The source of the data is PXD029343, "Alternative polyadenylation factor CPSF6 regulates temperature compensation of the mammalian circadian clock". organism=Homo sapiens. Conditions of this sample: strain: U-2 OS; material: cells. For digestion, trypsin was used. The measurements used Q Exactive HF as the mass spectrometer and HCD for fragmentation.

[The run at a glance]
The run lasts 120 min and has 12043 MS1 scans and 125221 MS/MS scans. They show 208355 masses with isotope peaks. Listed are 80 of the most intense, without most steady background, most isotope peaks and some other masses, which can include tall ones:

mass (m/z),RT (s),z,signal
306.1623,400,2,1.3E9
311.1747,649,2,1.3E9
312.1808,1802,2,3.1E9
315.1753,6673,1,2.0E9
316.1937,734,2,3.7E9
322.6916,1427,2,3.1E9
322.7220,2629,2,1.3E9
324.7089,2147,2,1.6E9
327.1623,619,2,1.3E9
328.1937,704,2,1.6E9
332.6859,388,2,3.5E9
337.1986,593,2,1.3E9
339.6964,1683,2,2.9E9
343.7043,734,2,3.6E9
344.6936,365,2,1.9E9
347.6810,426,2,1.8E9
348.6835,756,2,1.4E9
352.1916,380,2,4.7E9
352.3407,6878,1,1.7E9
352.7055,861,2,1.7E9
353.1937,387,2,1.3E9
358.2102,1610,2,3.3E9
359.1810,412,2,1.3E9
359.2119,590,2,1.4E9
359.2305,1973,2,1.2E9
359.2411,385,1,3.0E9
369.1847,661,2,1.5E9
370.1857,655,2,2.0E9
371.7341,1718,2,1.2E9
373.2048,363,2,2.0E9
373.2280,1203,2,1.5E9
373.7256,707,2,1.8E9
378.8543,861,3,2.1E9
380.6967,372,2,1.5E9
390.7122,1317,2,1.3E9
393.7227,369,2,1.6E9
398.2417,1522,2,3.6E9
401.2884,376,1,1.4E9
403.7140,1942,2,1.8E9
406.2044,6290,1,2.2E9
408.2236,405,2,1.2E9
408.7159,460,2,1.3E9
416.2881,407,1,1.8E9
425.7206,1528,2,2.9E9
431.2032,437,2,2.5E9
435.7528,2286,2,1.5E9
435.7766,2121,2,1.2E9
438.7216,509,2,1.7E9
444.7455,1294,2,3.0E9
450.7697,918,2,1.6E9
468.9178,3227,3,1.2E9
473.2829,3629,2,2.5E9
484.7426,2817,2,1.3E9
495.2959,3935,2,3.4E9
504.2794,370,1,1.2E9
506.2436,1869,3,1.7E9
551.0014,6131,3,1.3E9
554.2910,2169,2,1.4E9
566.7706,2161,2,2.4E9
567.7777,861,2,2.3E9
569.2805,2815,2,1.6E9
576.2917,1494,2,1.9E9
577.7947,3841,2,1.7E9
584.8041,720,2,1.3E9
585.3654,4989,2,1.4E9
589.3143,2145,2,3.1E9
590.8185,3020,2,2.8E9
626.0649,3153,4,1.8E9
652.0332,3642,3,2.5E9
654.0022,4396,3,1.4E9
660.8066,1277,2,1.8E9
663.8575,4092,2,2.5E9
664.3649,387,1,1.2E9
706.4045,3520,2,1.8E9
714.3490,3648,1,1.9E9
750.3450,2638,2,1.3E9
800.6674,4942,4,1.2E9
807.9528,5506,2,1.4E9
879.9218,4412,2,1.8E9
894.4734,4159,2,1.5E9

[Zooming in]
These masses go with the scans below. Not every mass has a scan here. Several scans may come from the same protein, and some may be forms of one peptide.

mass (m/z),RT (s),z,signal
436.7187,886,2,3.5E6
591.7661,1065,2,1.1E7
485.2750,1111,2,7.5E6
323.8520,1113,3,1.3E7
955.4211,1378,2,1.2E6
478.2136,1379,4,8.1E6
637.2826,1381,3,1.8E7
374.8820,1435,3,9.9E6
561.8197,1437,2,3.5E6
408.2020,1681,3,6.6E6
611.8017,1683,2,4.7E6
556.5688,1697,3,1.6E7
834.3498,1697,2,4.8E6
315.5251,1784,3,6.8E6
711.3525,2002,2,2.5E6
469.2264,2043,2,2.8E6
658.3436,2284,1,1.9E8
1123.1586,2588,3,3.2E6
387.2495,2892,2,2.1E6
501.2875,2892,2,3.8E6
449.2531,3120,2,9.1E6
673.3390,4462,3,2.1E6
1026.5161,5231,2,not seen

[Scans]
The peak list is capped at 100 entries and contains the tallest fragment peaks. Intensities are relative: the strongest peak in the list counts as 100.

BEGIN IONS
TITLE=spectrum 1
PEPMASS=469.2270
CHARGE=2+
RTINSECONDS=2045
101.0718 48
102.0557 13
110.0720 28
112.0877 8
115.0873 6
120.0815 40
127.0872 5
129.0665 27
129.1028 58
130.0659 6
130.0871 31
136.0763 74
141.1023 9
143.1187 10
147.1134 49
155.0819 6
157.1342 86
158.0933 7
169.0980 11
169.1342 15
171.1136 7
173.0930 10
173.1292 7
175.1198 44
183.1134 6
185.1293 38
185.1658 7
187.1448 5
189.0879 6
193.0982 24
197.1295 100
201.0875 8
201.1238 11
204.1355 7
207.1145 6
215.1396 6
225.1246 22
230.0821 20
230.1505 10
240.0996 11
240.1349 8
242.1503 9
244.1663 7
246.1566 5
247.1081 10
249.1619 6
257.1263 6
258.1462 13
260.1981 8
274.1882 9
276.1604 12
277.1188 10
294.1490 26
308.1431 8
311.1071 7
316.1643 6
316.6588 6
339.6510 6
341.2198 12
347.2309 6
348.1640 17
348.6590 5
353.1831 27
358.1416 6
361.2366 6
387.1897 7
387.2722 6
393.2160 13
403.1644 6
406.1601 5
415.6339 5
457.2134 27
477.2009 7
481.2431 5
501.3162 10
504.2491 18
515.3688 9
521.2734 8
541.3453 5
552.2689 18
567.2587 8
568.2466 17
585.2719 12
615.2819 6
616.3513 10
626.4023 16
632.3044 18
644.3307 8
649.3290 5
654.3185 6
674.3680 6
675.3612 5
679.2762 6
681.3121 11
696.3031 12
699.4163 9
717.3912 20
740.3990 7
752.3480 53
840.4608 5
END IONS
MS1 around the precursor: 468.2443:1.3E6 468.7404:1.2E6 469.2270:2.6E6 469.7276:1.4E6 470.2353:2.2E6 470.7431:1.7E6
Rank 1: [-17.0265]-QIQQYM[+15.9949]K
How sure: 99%
From: Heat shock 70 kDa protein 4 (HSPA4, P34932)
Fragment ions: 147.1134 y1; 294.1490 y2; 457.2134 y3; 585.2719 y4; 225.1246 b2; 353.1831 b3; 481.2431 b4; 129.1028 y1-18; 130.0871 y1-17; 230.1505 y2-64; 393.2160 y3-64; 521.2734 y4-64; 567.2587 y4-18; 568.2466 y4-17; 649.3290 y5-64; 696.3031 y5-17; 348.6590 y5-17^2; 207.1145 b2-18; 197.1295 a2; 101.0718 Q immonium; 136.0763 Y immonium

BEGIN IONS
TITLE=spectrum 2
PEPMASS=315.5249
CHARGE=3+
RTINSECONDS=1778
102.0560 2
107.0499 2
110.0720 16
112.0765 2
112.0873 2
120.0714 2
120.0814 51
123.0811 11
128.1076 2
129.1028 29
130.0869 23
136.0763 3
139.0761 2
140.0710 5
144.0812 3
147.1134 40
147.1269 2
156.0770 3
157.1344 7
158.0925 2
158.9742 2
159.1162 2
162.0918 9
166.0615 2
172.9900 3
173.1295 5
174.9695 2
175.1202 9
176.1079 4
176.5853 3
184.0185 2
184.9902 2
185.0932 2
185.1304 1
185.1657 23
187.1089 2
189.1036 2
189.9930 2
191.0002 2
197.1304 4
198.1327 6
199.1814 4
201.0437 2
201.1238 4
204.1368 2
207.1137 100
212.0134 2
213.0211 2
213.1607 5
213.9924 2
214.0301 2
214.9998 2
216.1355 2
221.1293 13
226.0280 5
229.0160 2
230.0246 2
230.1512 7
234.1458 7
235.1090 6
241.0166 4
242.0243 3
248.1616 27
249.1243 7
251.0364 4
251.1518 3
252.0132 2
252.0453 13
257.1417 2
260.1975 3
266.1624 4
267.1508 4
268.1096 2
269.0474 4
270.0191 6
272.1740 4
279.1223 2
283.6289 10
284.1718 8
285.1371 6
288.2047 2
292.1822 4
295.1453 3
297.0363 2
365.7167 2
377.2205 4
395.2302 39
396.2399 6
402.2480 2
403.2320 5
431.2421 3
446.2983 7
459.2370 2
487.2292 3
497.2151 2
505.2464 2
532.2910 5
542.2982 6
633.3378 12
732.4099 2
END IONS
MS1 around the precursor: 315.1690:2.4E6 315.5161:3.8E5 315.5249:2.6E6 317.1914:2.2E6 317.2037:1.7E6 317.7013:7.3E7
Rank 1: VLVTTFHK
How sure: 99%
From: Protein S100-A2 (S100A2, P29034)
Fragment ions: 147.1134 y1; 284.1718 y2; 431.2421 y3; 532.2910 y4; 633.3378 y5; 732.4099 y6; 213.1607 b2; 129.1028 y1-18; 130.0869 y1-17; 266.1624 y2-18; 185.1657 a2; 487.2292 int TTFH; 110.0720 H immonium; 120.0814 F immonium

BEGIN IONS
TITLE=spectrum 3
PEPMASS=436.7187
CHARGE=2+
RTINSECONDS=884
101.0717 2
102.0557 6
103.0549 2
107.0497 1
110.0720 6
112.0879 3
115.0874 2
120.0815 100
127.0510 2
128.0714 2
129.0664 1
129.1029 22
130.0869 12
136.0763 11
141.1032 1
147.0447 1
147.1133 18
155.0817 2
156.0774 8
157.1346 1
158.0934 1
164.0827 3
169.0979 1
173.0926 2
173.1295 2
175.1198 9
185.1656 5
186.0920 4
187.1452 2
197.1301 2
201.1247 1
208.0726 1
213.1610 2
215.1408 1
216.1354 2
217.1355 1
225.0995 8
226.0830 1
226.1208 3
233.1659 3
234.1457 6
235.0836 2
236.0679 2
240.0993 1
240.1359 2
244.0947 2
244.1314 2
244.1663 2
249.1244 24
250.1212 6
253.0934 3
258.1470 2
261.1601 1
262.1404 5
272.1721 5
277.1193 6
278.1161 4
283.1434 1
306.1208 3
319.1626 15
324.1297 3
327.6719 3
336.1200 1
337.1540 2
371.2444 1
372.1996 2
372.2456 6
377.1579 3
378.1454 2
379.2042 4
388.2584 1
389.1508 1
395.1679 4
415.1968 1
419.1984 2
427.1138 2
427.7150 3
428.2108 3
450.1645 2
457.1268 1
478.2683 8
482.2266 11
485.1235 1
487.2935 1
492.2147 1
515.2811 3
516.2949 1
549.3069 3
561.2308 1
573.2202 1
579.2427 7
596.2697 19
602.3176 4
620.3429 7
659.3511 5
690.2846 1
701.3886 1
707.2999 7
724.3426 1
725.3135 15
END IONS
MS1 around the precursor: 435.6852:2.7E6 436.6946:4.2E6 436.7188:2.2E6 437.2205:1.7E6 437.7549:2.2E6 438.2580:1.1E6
Rank 1: N[+0.9840]HAAPFSK
How sure: 99%
From: Heat shock 70 kDa protein 4 (HSPA4, P34932) (or a close relative)
Fragment ions: 147.1133 y1; 234.1457 y2; 478.2683 y4; 549.3069 y5; 620.3429 y6; 379.2042 y7^2; 253.0934 b2; 324.1297 b3; 395.1679 b4; 129.1029 y1-18; 130.0869 y1-17; 216.1354 y2-18; 235.0836 b2-18; 236.0679 b2-17; 306.1208 b3-18; 377.1579 b4-18; 378.1454 b4-17; 225.0995 a2; 427.7150 p-18^2; 141.1032 int AP-28; 169.0979 int AP; 240.1359 int AAP; 110.0720 H immonium; 120.0815 F immonium

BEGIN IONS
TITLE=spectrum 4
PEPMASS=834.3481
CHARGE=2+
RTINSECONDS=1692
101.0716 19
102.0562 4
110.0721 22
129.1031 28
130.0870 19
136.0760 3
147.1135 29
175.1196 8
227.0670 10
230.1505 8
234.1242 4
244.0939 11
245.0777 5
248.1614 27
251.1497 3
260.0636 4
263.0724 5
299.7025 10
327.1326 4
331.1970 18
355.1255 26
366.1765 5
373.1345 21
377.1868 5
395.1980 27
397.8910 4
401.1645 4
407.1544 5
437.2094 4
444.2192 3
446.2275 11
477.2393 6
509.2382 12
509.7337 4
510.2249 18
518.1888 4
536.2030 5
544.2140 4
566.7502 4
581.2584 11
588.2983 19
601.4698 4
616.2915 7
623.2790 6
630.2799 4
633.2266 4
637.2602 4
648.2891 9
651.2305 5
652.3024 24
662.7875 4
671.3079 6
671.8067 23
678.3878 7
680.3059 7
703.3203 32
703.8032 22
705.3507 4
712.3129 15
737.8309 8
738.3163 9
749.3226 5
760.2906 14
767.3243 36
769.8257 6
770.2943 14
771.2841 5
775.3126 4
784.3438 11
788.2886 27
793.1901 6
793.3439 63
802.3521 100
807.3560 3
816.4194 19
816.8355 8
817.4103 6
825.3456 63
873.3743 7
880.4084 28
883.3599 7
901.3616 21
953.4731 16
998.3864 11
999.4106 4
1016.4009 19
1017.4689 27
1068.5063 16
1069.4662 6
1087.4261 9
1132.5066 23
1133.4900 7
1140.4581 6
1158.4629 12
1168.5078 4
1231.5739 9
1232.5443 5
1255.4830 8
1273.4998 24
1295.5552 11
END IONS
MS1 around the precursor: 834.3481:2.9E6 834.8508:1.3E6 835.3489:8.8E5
Rank 1: EDQYDHLDAADM[+15.9949]TK
How sure: 99%
From: Heat shock 70 kDa protein 4 (HSPA4, P34932)
Fragment ions: 147.1135 y1; 248.1614 y2; 395.1980 y3; 510.2249 y4; 581.2584 y5; 652.3024 y6; 767.3243 y7; 880.4084 y8; 1017.4689 y9; 509.2382 y9^2; 1132.5066 y10; 566.7502 y10^2; 1295.5552 y11; 648.2891 y11^2; 712.3129 y12^2; 769.8257 y13^2; 245.0777 b2; 373.1345 b3; 536.2030 b4; 651.2305 b5; 788.2886 b6; 901.3616 b7; 1016.4009 b8; 1087.4261 b9; 544.2140 b9^2; 1158.4629 b10; 1273.4998 b11; 637.2602 b11^2; 129.1031 y1-18; 130.0870 y1-17; 230.1505 y2-18; 331.1970 y3-64; 377.1868 y3-18; 446.2275 y4-64; 588.2983 y6-64; 749.3226 y7-18; 953.4731 y9-64; 477.2393 y9-64^2; 703.3203 y12-18^2; 703.8032 y12-17^2; 737.8309 y13-64^2; 227.0670 b2-18; 355.1255 b3-18; 518.1888 b4-18; 633.2266 b5-18; 883.3599 b7-18; 998.3864 b8-18; 1140.4581 b10-18; 1255.4830 b11-18; 102.0562 a1; 760.2906 a6; 873.3743 a7; 802.3521 p-64^2; 825.3456 p-18^2; 244.0939 int DQ; 251.1497 int HL; 263.0724 int DM[+15.9949]; 366.1765 int DHL; 407.1544 int DQY; 101.0716 Q immonium; 110.0721 H immonium; 136.0760 Y immonium

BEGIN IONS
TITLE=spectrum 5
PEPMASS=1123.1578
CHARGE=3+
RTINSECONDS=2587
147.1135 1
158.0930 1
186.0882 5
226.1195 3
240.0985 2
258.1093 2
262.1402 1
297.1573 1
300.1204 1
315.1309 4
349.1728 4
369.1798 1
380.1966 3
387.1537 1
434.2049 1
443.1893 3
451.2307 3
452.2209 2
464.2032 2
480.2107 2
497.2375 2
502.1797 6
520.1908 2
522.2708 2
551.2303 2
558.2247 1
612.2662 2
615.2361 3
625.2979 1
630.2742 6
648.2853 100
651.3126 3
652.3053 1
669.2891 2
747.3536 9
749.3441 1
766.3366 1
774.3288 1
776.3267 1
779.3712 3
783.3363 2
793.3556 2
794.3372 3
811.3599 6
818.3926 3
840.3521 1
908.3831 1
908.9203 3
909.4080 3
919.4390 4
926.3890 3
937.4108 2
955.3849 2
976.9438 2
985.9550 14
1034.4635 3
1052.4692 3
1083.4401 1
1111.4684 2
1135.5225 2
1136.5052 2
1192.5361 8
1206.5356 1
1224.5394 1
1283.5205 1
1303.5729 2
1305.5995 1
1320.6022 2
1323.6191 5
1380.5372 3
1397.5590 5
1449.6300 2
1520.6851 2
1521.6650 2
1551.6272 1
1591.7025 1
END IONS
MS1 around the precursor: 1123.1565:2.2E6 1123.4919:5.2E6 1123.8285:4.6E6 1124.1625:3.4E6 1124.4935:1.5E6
Rank 1: NAEQN[+0.9840]GPVDGQGDNPGPQAAEQGTDTAVPSDSDK
How sure: 98%
From: Heat shock 70 kDa protein 4 (HSPA4, P34932)
Fragment ions: 147.1135 y1; 262.1402 y2; 349.1728 y3; 464.2032 y4; 551.2303 y5; 648.2853 y6; 747.3536 y7; 818.3926 y8; 919.4390 y9; 1034.4635 y10; 1135.5225 y11; 1192.5361 y12; 1320.6022 y13; 1449.6300 y14; 1520.6851 y15; 1591.7025 y16; 908.9203 y18^2; 985.9550 y20^2; 186.0882 b2; 315.1309 b3; 443.1893 b4; 615.2361 b6; 811.3599 b8; 926.3890 b9; 1111.4684 b11; 1283.5205 b13; 1397.5590 b14; 1551.6272 b16; 630.2742 y6-18; 1303.5729 y13-17; 976.9438 y20-18^2; 793.3556 b8-18; 794.3372 b8-17; 908.3831 b9-18; 1380.5372 b14-17; 158.0930 a2; 226.1195 int PQ; 240.0985 int EQ-18; 258.1093 int EQ; 297.1573 int PQA; 300.1204 int PSD; 369.1798 int N[+0.9840]GPV; 380.1966 int PGPQ; 387.1537 int PSDS; 451.2307 int PGPQA; 497.2375 int PVDGQ; 502.1797 int PSDSD; 522.2708 int PGPQAA; 625.2979 int PQAAEQ

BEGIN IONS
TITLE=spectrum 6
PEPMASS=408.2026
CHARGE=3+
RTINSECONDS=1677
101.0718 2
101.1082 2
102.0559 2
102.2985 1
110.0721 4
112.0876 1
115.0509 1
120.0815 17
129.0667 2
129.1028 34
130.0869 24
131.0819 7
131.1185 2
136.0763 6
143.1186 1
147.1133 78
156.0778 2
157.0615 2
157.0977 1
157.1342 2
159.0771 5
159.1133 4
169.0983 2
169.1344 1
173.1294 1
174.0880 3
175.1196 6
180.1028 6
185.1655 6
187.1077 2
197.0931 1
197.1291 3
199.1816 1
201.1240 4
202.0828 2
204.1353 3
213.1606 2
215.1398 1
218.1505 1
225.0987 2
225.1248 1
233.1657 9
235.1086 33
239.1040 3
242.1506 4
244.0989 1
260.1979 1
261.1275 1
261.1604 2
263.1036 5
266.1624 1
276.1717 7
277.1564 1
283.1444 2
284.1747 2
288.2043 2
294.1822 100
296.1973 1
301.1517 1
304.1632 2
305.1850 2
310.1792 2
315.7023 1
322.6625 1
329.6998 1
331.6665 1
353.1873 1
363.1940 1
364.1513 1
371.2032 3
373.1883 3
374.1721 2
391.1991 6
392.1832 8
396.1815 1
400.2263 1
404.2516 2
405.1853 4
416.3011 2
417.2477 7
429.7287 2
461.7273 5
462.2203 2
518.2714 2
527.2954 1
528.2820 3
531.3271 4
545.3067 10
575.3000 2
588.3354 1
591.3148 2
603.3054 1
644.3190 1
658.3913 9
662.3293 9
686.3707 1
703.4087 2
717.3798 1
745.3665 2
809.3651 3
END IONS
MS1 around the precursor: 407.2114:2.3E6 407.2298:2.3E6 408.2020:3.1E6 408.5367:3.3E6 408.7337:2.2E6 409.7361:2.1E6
Rank 1: NSVLM[+15.9949]SGFSHK
How sure: 99%
From: AMP deaminase 2 (AMPD2, Q01433)
Fragment ions: 147.1133 y1; 284.1747 y2; 371.2032 y3; 518.2714 y4; 575.3000 y5; 662.3293 y6; 331.6665 y6^2; 809.3651 y7; 405.1853 y7^2; 461.7273 y8^2; 202.0828 b2; 301.1517 b3; 129.1028 y1-18; 130.0869 y1-17; 266.1624 y2-18; 644.3190 y6-18; 322.6625 y6-18^2; 745.3665 y7-64; 373.1883 y7-64^2; 396.1815 y7-18^2; 429.7287 y8-64^2; 283.1444 b3-18; 174.0880 a2; 101.1082 K immonium; 110.0721 H immonium; 120.0815 F immonium

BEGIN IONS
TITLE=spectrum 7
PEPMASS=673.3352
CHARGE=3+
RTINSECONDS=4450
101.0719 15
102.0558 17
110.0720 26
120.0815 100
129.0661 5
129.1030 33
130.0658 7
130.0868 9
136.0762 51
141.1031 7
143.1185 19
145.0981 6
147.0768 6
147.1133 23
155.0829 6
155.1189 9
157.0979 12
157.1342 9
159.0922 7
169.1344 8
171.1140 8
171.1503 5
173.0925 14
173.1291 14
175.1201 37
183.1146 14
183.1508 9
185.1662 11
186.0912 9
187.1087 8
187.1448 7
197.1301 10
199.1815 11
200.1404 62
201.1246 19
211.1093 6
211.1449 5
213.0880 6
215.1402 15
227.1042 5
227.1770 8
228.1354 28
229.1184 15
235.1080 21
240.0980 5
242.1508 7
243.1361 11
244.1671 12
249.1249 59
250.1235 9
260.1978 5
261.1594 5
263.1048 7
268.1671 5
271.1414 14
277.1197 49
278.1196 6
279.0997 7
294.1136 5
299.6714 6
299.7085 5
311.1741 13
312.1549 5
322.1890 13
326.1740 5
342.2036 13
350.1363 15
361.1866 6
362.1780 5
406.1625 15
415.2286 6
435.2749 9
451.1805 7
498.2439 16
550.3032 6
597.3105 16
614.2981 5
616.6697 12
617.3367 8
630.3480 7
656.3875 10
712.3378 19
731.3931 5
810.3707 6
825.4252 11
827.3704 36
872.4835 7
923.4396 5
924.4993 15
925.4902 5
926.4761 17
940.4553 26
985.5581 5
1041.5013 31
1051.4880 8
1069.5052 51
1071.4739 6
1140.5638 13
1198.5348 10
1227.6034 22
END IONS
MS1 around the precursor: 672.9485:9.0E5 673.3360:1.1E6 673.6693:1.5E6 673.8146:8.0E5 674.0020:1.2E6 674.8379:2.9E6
Rank 1: NLTAYDLSVDTLDVHADR
How sure: 99%
From: AMP deaminase 2 (AMPD2, Q01433)
Fragment ions: 175.1201 y1; 361.1866 y3; 498.2439 y4; 597.3105 y5; 712.3378 y6; 825.4252 y7; 926.4761 y8; 1041.5013 y9; 1140.5638 y10; 1227.6034 y11; 614.2981 y11^2; 228.1354 b2; 211.1093 b2-17; 311.1741 b3-18; 312.1549 b3-17; 200.1404 a2; 350.1363 int AYD; 110.0720 H immonium; 136.0762 Y immonium

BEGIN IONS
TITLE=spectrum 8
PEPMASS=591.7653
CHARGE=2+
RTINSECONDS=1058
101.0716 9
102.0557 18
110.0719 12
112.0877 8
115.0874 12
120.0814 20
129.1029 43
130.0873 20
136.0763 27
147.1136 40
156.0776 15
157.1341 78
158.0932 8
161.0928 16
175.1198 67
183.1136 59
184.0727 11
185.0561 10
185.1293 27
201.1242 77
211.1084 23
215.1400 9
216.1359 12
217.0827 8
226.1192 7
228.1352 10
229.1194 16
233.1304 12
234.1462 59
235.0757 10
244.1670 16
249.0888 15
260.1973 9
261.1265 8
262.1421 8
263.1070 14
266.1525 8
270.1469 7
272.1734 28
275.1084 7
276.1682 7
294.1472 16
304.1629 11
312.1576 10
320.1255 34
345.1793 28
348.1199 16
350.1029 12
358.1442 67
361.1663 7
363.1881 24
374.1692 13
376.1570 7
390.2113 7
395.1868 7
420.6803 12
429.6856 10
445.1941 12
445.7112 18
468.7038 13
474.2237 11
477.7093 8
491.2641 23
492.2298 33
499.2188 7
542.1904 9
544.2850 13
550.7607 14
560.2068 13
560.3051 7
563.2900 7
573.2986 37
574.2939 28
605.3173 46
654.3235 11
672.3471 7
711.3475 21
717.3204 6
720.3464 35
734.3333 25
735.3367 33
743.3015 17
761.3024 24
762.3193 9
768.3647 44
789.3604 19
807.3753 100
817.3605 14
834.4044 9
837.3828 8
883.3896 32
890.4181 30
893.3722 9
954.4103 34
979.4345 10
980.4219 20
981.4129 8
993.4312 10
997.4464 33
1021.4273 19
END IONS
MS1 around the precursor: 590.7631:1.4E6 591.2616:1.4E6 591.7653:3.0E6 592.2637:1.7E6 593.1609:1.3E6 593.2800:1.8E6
Rank 1: EVM[+15.9949]SDLEESK
How sure: 99%
From: AMP deaminase 2 (AMPD2, Q01433)
Fragment ions: 147.1136 y1; 234.1462 y2; 363.1881 y3; 492.2298 y4; 605.3173 y5; 720.3464 y6; 807.3753 y7; 954.4103 y8; 477.7093 y8^2; 229.1194 b2; 376.1570 b3; 129.1029 y1-18; 130.0873 y1-17; 216.1359 y2-18; 345.1793 y3-18; 474.2237 y4-18; 789.3604 y7-18; 395.1868 y7-18^2; 890.4181 y8-64; 445.7112 y8-64^2; 468.7038 y8-18^2; 211.1084 b2-18; 312.1576 b3-64; 358.1442 b3-18; 560.2068 b5-18; 102.0557 a1; 201.1242 a2; 350.1029 int M[+15.9949]SD; 445.1941 int SDLE

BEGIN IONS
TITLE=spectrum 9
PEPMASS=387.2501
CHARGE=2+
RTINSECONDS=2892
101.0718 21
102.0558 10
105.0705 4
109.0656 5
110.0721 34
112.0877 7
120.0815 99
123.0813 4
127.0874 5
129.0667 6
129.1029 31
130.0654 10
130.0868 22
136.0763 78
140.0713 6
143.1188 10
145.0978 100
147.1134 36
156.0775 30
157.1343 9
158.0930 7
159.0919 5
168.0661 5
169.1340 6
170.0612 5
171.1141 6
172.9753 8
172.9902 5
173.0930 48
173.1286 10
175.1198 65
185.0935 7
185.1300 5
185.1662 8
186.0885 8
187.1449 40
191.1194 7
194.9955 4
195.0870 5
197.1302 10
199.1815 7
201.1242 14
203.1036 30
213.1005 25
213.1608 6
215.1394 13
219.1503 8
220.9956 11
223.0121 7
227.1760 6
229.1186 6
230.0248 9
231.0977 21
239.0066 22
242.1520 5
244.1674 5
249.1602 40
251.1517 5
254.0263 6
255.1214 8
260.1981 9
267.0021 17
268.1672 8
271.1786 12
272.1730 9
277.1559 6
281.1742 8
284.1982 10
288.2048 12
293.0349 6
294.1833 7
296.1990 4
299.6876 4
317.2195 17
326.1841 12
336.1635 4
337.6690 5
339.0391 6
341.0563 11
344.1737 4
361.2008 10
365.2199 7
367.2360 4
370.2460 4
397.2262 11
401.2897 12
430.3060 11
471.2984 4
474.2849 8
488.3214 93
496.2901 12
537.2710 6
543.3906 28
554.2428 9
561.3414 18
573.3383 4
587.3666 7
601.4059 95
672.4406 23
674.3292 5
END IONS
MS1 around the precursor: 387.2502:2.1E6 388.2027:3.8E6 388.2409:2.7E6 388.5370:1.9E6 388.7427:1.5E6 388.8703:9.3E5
Rank 1: TAISLLR
How sure: 99%
From: Plakophilin-2 (PKP2, Q99959)
Fragment ions: 175.1198 y1; 288.2048 y2; 401.2897 y3; 488.3214 y4; 601.4059 y5; 672.4406 y6; 173.0930 b2; 158.0930 y1-17; 271.1786 y2-17; 471.2984 y4-17; 268.1672 b3-18; 145.0978 a2; 112.0877 R-17 immonium

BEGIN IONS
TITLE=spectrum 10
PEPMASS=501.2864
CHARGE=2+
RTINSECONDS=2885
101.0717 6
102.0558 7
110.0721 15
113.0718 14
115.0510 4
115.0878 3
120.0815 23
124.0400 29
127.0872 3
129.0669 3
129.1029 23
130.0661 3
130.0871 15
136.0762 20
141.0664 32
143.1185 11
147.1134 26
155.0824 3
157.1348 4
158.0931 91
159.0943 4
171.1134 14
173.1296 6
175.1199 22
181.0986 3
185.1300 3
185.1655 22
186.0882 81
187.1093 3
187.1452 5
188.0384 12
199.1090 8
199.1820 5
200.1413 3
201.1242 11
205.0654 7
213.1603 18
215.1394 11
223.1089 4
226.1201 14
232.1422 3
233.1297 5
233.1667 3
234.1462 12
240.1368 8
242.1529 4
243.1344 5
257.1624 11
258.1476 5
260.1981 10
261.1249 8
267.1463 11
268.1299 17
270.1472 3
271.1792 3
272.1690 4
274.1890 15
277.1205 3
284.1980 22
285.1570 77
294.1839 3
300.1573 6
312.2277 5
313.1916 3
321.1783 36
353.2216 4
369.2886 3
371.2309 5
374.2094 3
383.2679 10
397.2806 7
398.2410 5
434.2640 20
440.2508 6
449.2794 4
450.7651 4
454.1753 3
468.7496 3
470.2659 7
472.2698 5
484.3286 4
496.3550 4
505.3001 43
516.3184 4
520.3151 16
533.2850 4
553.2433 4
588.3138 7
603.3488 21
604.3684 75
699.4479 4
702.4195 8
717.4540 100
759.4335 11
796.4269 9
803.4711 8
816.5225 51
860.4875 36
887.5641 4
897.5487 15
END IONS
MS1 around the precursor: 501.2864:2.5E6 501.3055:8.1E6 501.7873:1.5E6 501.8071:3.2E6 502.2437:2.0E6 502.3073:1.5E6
Rank 1: TPQAVALSSK
How sure: 99%
From: Cytochrome c1, heme protein, mitochondrial (CYC1, P08574)
Fragment ions: 147.1134 y1; 234.1462 y2; 321.1783 y3; 434.2640 y4; 505.3001 y5; 604.3684 y6; 803.4711 y8; 450.7651 y9^2; 199.1090 b2; 129.1029 y1-18; 130.0871 y1-17; 181.0986 b2-18; 171.1134 a2; 101.0717 Q immonium

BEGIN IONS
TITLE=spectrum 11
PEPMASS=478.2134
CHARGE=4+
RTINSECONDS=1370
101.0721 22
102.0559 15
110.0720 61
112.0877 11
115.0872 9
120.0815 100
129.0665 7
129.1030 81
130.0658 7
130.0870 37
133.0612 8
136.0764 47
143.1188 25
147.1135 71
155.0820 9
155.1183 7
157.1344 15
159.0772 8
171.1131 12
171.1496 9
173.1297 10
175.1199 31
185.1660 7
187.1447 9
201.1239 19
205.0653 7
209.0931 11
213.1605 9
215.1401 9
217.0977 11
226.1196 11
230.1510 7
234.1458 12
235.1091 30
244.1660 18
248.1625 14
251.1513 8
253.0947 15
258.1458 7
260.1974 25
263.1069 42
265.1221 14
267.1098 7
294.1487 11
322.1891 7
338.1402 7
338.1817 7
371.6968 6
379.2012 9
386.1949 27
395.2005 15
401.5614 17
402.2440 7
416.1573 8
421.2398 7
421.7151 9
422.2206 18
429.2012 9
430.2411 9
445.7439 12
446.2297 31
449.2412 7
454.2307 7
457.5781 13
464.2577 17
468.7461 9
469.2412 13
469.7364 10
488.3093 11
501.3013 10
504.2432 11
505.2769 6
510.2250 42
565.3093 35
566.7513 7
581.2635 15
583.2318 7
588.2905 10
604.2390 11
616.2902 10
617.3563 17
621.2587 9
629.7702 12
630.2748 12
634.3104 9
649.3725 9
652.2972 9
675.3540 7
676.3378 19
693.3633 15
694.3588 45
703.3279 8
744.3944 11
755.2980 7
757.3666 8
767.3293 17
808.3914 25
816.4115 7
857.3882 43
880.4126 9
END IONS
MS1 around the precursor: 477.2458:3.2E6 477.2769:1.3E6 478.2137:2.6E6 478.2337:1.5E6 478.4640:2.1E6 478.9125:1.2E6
Compared with scan 4, this peptide measures about 242.14 Da heavier. Recurring here: scan 4's y2, y3, y4, y5, y6, y7, y8 and y10^2.
Rank 1: NKEDQYDHLDAADM[+15.9949]TK
How sure: 99%
From: Heat shock 70 kDa protein 4 (HSPA4, P34932)
Fragment ions: 147.1135 y1; 248.1625 y2; 395.2005 y3; 510.2250 y4; 581.2635 y5; 652.2972 y6; 767.3293 y7; 880.4126 y8; 566.7513 y10^2; 629.7702 b10^2; 129.1030 y1-18; 130.0870 y1-17; 230.1510 y2-18; 446.2297 y4-64; 703.3279 y7-64; 816.4115 y8-64; 226.1196 b2-17; 235.1091 b4-18^2; 621.2587 b10-17^2; 416.1573 int YDH; 101.0721 Q immonium; 102.0559 E immonium; 110.0720 H immonium; 136.0764 Y immonium; 630.2748 b10^2+i

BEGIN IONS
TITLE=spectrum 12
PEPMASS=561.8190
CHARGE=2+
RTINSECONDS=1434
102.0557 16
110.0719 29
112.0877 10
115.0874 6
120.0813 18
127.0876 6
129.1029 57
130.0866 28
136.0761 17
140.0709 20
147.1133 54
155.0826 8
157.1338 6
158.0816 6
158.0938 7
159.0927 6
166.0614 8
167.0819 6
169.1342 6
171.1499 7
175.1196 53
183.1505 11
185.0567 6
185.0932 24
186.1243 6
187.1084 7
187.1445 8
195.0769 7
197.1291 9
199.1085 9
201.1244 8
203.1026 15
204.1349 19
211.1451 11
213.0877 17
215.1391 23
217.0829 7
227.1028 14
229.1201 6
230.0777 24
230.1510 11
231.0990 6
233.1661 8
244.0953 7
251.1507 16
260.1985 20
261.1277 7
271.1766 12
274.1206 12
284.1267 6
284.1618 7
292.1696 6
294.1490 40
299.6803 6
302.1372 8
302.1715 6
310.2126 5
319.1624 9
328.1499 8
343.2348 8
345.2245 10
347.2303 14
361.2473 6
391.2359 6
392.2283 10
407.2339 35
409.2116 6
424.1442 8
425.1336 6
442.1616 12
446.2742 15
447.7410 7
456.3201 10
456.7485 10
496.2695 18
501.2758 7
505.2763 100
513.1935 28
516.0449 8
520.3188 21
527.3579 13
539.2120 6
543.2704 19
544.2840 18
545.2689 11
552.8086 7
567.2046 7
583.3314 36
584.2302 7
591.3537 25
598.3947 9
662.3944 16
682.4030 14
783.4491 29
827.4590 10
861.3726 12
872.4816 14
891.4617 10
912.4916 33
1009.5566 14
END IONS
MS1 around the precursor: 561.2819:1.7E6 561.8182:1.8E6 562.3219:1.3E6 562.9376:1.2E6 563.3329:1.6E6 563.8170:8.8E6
Rank 1: LPETVHTAVR
How sure: 99%
From: Transportin-3 (TNPO3, Q9Y5L0)
Fragment ions: 175.1196 y1; 345.2245 y3; 446.2742 y4; 583.3314 y5; 292.1696 y5^2; 682.4030 y6; 783.4491 y7; 392.2283 y7^2; 912.4916 y8; 456.7485 y8^2; 1009.5566 y9; 505.2763 y9^2; 211.1451 b2; 158.0938 y1-17; 447.7410 y8-18^2; 496.2695 y9-18^2; 183.1505 a2; 552.8086 p-18^2; 328.1499 int PET; 102.0557 E immonium; 110.0719 H immonium; 112.0877 R-17 immonium

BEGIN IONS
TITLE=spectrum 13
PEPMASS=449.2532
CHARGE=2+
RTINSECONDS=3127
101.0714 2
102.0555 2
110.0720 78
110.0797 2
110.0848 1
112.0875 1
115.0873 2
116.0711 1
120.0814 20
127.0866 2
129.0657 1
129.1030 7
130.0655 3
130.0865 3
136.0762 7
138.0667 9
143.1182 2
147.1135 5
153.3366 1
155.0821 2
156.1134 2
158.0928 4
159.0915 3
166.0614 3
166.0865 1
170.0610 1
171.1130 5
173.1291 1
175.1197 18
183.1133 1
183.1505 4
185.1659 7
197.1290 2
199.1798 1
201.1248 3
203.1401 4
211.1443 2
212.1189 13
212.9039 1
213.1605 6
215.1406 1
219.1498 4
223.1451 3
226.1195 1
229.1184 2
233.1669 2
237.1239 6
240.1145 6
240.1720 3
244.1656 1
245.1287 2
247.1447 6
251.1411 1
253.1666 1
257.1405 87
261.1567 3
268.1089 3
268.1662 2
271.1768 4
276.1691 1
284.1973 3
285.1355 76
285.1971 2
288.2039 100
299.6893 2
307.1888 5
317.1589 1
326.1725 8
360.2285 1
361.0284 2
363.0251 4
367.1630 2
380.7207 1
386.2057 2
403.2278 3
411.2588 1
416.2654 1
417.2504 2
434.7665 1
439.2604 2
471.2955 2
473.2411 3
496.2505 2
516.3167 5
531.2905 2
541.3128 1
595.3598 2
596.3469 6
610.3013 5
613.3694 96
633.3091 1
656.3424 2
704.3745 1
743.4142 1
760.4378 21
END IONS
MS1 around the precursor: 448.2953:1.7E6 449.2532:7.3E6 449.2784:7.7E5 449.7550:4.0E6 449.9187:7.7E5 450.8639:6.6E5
Rank 1: HFPLDLR
How sure: 99%
From: AMP deaminase 2 (AMPD2, Q01433)
Fragment ions: 175.1197 y1; 288.2039 y2; 403.2278 y3; 516.3167 y4; 613.3694 y5; 307.1888 y5^2; 760.4378 y6; 380.7207 y6^2; 285.1355 b2; 610.3013 b5; 158.0928 y1-17; 271.1768 y2-17; 386.2057 y3-17; 595.3598 y5-18; 596.3469 y5-17; 743.4142 y6-17; 257.1405 a2; 183.1505 int PL-28; 201.1248 int LD-28; 211.1443 int PL; 229.1184 int LD; 245.1287 int FP; 326.1725 int PLD; 473.2411 int FPLD; 110.0720 H immonium; 112.0875 R-17 immonium; 120.0814 F immonium
Probably mixed in: RLEAAYLDLQR, 3+, precursor 449.92. Ions: 416.2654 y3; 531.2905 y4; 541.3128 b5; 704.3745 b6

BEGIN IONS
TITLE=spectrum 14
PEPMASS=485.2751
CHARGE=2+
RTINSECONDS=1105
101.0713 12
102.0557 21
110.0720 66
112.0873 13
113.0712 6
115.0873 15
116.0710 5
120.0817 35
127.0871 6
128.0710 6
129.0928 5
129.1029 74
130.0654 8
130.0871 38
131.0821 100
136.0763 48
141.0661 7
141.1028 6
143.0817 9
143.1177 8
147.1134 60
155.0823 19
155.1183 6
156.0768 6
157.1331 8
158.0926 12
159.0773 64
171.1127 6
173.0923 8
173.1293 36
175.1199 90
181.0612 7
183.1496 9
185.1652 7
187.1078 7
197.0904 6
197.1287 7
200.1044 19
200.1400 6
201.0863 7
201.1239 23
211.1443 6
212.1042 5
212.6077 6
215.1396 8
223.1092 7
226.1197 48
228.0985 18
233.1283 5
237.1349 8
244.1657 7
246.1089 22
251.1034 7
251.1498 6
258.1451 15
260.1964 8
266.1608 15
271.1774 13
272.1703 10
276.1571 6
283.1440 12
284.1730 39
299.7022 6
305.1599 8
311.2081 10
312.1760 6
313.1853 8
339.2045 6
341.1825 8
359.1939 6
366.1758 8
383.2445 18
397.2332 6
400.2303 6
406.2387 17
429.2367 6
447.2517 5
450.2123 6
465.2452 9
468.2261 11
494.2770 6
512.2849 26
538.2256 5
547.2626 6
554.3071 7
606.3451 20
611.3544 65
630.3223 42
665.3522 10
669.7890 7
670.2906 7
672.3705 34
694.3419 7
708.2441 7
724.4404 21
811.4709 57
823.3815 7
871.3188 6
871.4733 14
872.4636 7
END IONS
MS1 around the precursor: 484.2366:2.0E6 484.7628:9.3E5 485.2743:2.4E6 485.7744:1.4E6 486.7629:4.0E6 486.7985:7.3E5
Rank 1: SASLVEVHK
How sure: 99%
From: Heat shock 70 kDa protein 4 (HSPA4, P34932)
Fragment ions: 147.1134 y1; 284.1730 y2; 383.2445 y3; 512.2849 y4; 611.3544 y5; 724.4404 y6; 811.4709 y7; 406.2387 y7^2; 159.0773 b2; 246.1089 b3; 359.1939 b4; 129.1029 y1-18; 130.0871 y1-17; 266.1608 y2-18; 494.2770 y4-18; 397.2332 y7-18^2; 141.0661 b2-18; 228.0985 b3-18; 341.1825 b4-18; 131.0821 a2; 366.1758 int EVH; 429.2367 int SLVE; 465.2452 int VEVH; 102.0557 E immonium; 110.0720 H immonium

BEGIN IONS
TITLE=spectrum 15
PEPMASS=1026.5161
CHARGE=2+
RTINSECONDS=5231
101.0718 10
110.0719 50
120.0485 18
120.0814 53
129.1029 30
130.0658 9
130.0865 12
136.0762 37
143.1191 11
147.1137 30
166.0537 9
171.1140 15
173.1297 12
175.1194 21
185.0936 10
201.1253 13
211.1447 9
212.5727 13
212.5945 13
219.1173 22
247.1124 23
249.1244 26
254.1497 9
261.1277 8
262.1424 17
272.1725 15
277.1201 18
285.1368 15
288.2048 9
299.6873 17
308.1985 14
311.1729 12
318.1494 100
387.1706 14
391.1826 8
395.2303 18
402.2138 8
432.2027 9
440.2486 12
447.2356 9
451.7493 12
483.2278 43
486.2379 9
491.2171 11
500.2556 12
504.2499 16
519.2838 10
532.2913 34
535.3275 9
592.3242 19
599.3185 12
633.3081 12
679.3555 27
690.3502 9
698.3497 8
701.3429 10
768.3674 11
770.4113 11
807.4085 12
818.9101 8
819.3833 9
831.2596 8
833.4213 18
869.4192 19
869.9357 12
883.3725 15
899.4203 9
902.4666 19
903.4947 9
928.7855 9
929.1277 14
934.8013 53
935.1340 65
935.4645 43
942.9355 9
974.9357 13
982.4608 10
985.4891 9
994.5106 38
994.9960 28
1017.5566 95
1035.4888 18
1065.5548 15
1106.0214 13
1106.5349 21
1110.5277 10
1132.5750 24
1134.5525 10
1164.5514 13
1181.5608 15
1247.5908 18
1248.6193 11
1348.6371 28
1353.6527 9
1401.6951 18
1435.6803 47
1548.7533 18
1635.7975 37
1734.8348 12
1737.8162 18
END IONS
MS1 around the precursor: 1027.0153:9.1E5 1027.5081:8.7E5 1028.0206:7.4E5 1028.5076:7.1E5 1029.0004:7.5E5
Rank 1: GLM[+15.9949]VSLSTDDPLQFHFTK
How sure: 99%
From: AMP deaminase 2 (AMPD2, Q01433)
Fragment ions: 147.1137 y1; 395.2303 y3; 532.2913 y4; 679.3555 y5; 807.4085 y6; 1017.5566 y8; 1132.5750 y9; 1247.5908 y10; 1348.6371 y11; 1435.6803 y12; 1548.7533 y13; 1635.7975 y14; 171.1140 b2; 318.1494 b3; 504.2499 b5; 129.1029 y1-18; 130.0865 y1-17; 254.1497 b3-64; 440.2486 b5-64; 486.2379 b5-18; 599.3185 b6-18; 143.1191 a2; 994.5106 p-64^2; 432.2027 int FHF; 101.0718 Q immonium; 110.0719 H immonium; 120.0814 F immonium

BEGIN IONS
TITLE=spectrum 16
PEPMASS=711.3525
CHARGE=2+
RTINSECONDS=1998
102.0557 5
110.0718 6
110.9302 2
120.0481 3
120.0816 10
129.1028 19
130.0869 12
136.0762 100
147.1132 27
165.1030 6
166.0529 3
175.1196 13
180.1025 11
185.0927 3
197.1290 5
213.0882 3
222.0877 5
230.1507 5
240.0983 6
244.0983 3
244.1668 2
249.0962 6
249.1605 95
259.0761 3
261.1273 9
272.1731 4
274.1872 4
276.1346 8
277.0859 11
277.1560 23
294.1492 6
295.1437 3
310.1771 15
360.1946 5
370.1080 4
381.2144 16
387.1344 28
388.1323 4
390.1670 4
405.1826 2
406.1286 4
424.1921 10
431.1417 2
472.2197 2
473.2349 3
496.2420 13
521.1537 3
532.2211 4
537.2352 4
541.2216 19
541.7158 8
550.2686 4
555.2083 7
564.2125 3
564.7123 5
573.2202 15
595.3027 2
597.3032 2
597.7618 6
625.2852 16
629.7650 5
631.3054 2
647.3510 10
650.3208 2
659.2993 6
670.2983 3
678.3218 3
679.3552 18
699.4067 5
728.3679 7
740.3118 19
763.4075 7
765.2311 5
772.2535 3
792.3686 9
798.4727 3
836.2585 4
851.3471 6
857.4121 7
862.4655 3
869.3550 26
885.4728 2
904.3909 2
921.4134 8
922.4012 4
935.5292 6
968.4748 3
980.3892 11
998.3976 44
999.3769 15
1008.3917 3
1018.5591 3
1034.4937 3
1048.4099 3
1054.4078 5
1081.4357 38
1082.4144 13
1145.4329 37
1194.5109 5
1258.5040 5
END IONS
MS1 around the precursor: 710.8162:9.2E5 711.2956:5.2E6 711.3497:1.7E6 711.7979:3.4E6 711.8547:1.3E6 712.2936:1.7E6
Rank 1: FQM[+15.9949]HVLLNEM[+15.9949]K
How sure: 90%
From: AMP deaminase 2 (AMPD2, Q01433)
Fragment ions: 147.1132 y1; 294.1492 y2; 537.2352 y4; 650.3208 y5; 763.4075 y6; 862.4655 y7; 276.1346 b2; 659.2993 b5; 885.4728 b7; 129.1028 y1-18; 130.0869 y1-17; 230.1507 y2-64; 405.1826 y3-18; 473.2349 y4-64; 699.4067 y6-64; 798.4727 y7-64; 935.5292 y8-64; 595.3027 b5-64; 631.3054 a5; 679.3552 p-64^2; 102.0557 E immonium; 110.0718 H immonium; 120.0816 F immonium
Probably mixed in: YLM[+15.9949]EEDEDAYK, 2+, precursor 711.30. Ions: 277.1560 b2; 310.1771 y2; 381.2144 y3; 424.1921 b3; 496.2420 y4; 625.2852 y5; 740.3118 y6; 869.3550 y7; 998.3976 y8; 1145.4329 y9

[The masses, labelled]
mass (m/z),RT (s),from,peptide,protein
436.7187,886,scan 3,N[+0.9840]HAAPFSK,HSPA4 (or a close relative)
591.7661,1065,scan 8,EVM[+15.9949]SDLEESK,AMPD2
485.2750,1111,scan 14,SASLVEVHK,HSPA4
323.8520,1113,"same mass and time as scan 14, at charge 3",SASLVEVHK,HSPA4
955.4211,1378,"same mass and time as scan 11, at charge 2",NKEDQYDHLDAADM[+15.9949]TK,HSPA4
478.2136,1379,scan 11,NKEDQYDHLDAADM[+15.9949]TK,HSPA4
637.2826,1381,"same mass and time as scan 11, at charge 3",NKEDQYDHLDAADM[+15.9949]TK,HSPA4
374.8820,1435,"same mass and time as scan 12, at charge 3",LPETVHTAVR,TNPO3
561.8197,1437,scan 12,LPETVHTAVR,TNPO3
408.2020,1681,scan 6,NSVLM[+15.9949]SGFSHK,AMPD2
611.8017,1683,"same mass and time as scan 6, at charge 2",NSVLM[+15.9949]SGFSHK,AMPD2
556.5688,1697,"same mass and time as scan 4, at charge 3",EDQYDHLDAADM[+15.9949]TK,HSPA4
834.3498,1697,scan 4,EDQYDHLDAADM[+15.9949]TK,HSPA4
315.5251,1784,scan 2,VLVTTFHK,S100A2
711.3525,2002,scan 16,FQM[+15.9949]HVLLNEM[+15.9949]K,AMPD2
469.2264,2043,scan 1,[-17.0265]-QIQQYM[+15.9949]K,HSPA4
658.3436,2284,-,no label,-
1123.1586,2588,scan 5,NAEQN[+0.9840]GPVDGQGDNPGPQAAEQGTDTAVPSDSDK,HSPA4
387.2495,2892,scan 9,TAISLLR,PKP2
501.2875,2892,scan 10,TPQAVALSSK,CYC1
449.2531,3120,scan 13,HFPLDLR,AMPD2
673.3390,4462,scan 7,NLTAYDLSVDTLDVHADR,AMPD2
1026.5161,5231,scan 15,GLM[+15.9949]VSLSTDDPLQFHFTK,AMPD2

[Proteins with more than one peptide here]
- Scans 1, 3, 4, 5, 11 and 14: 6 peptides of Heat shock 70 kDa protein 4 (HSPA4, P34932). These scans cover residues 423-430, 494-502, 705-711, 718-733 and 799-832 of its 840 residues. 1 of the peptides could also come from a close relative.
- Scans 6, 7, 8, 13, 15 and 16: 6 peptides of AMP deaminase 2 (AMPD2, Q01433). These scans cover residues 56-62, 332-342, 410-427, 470-479, 702-719 and 746-756 of its 825 residues.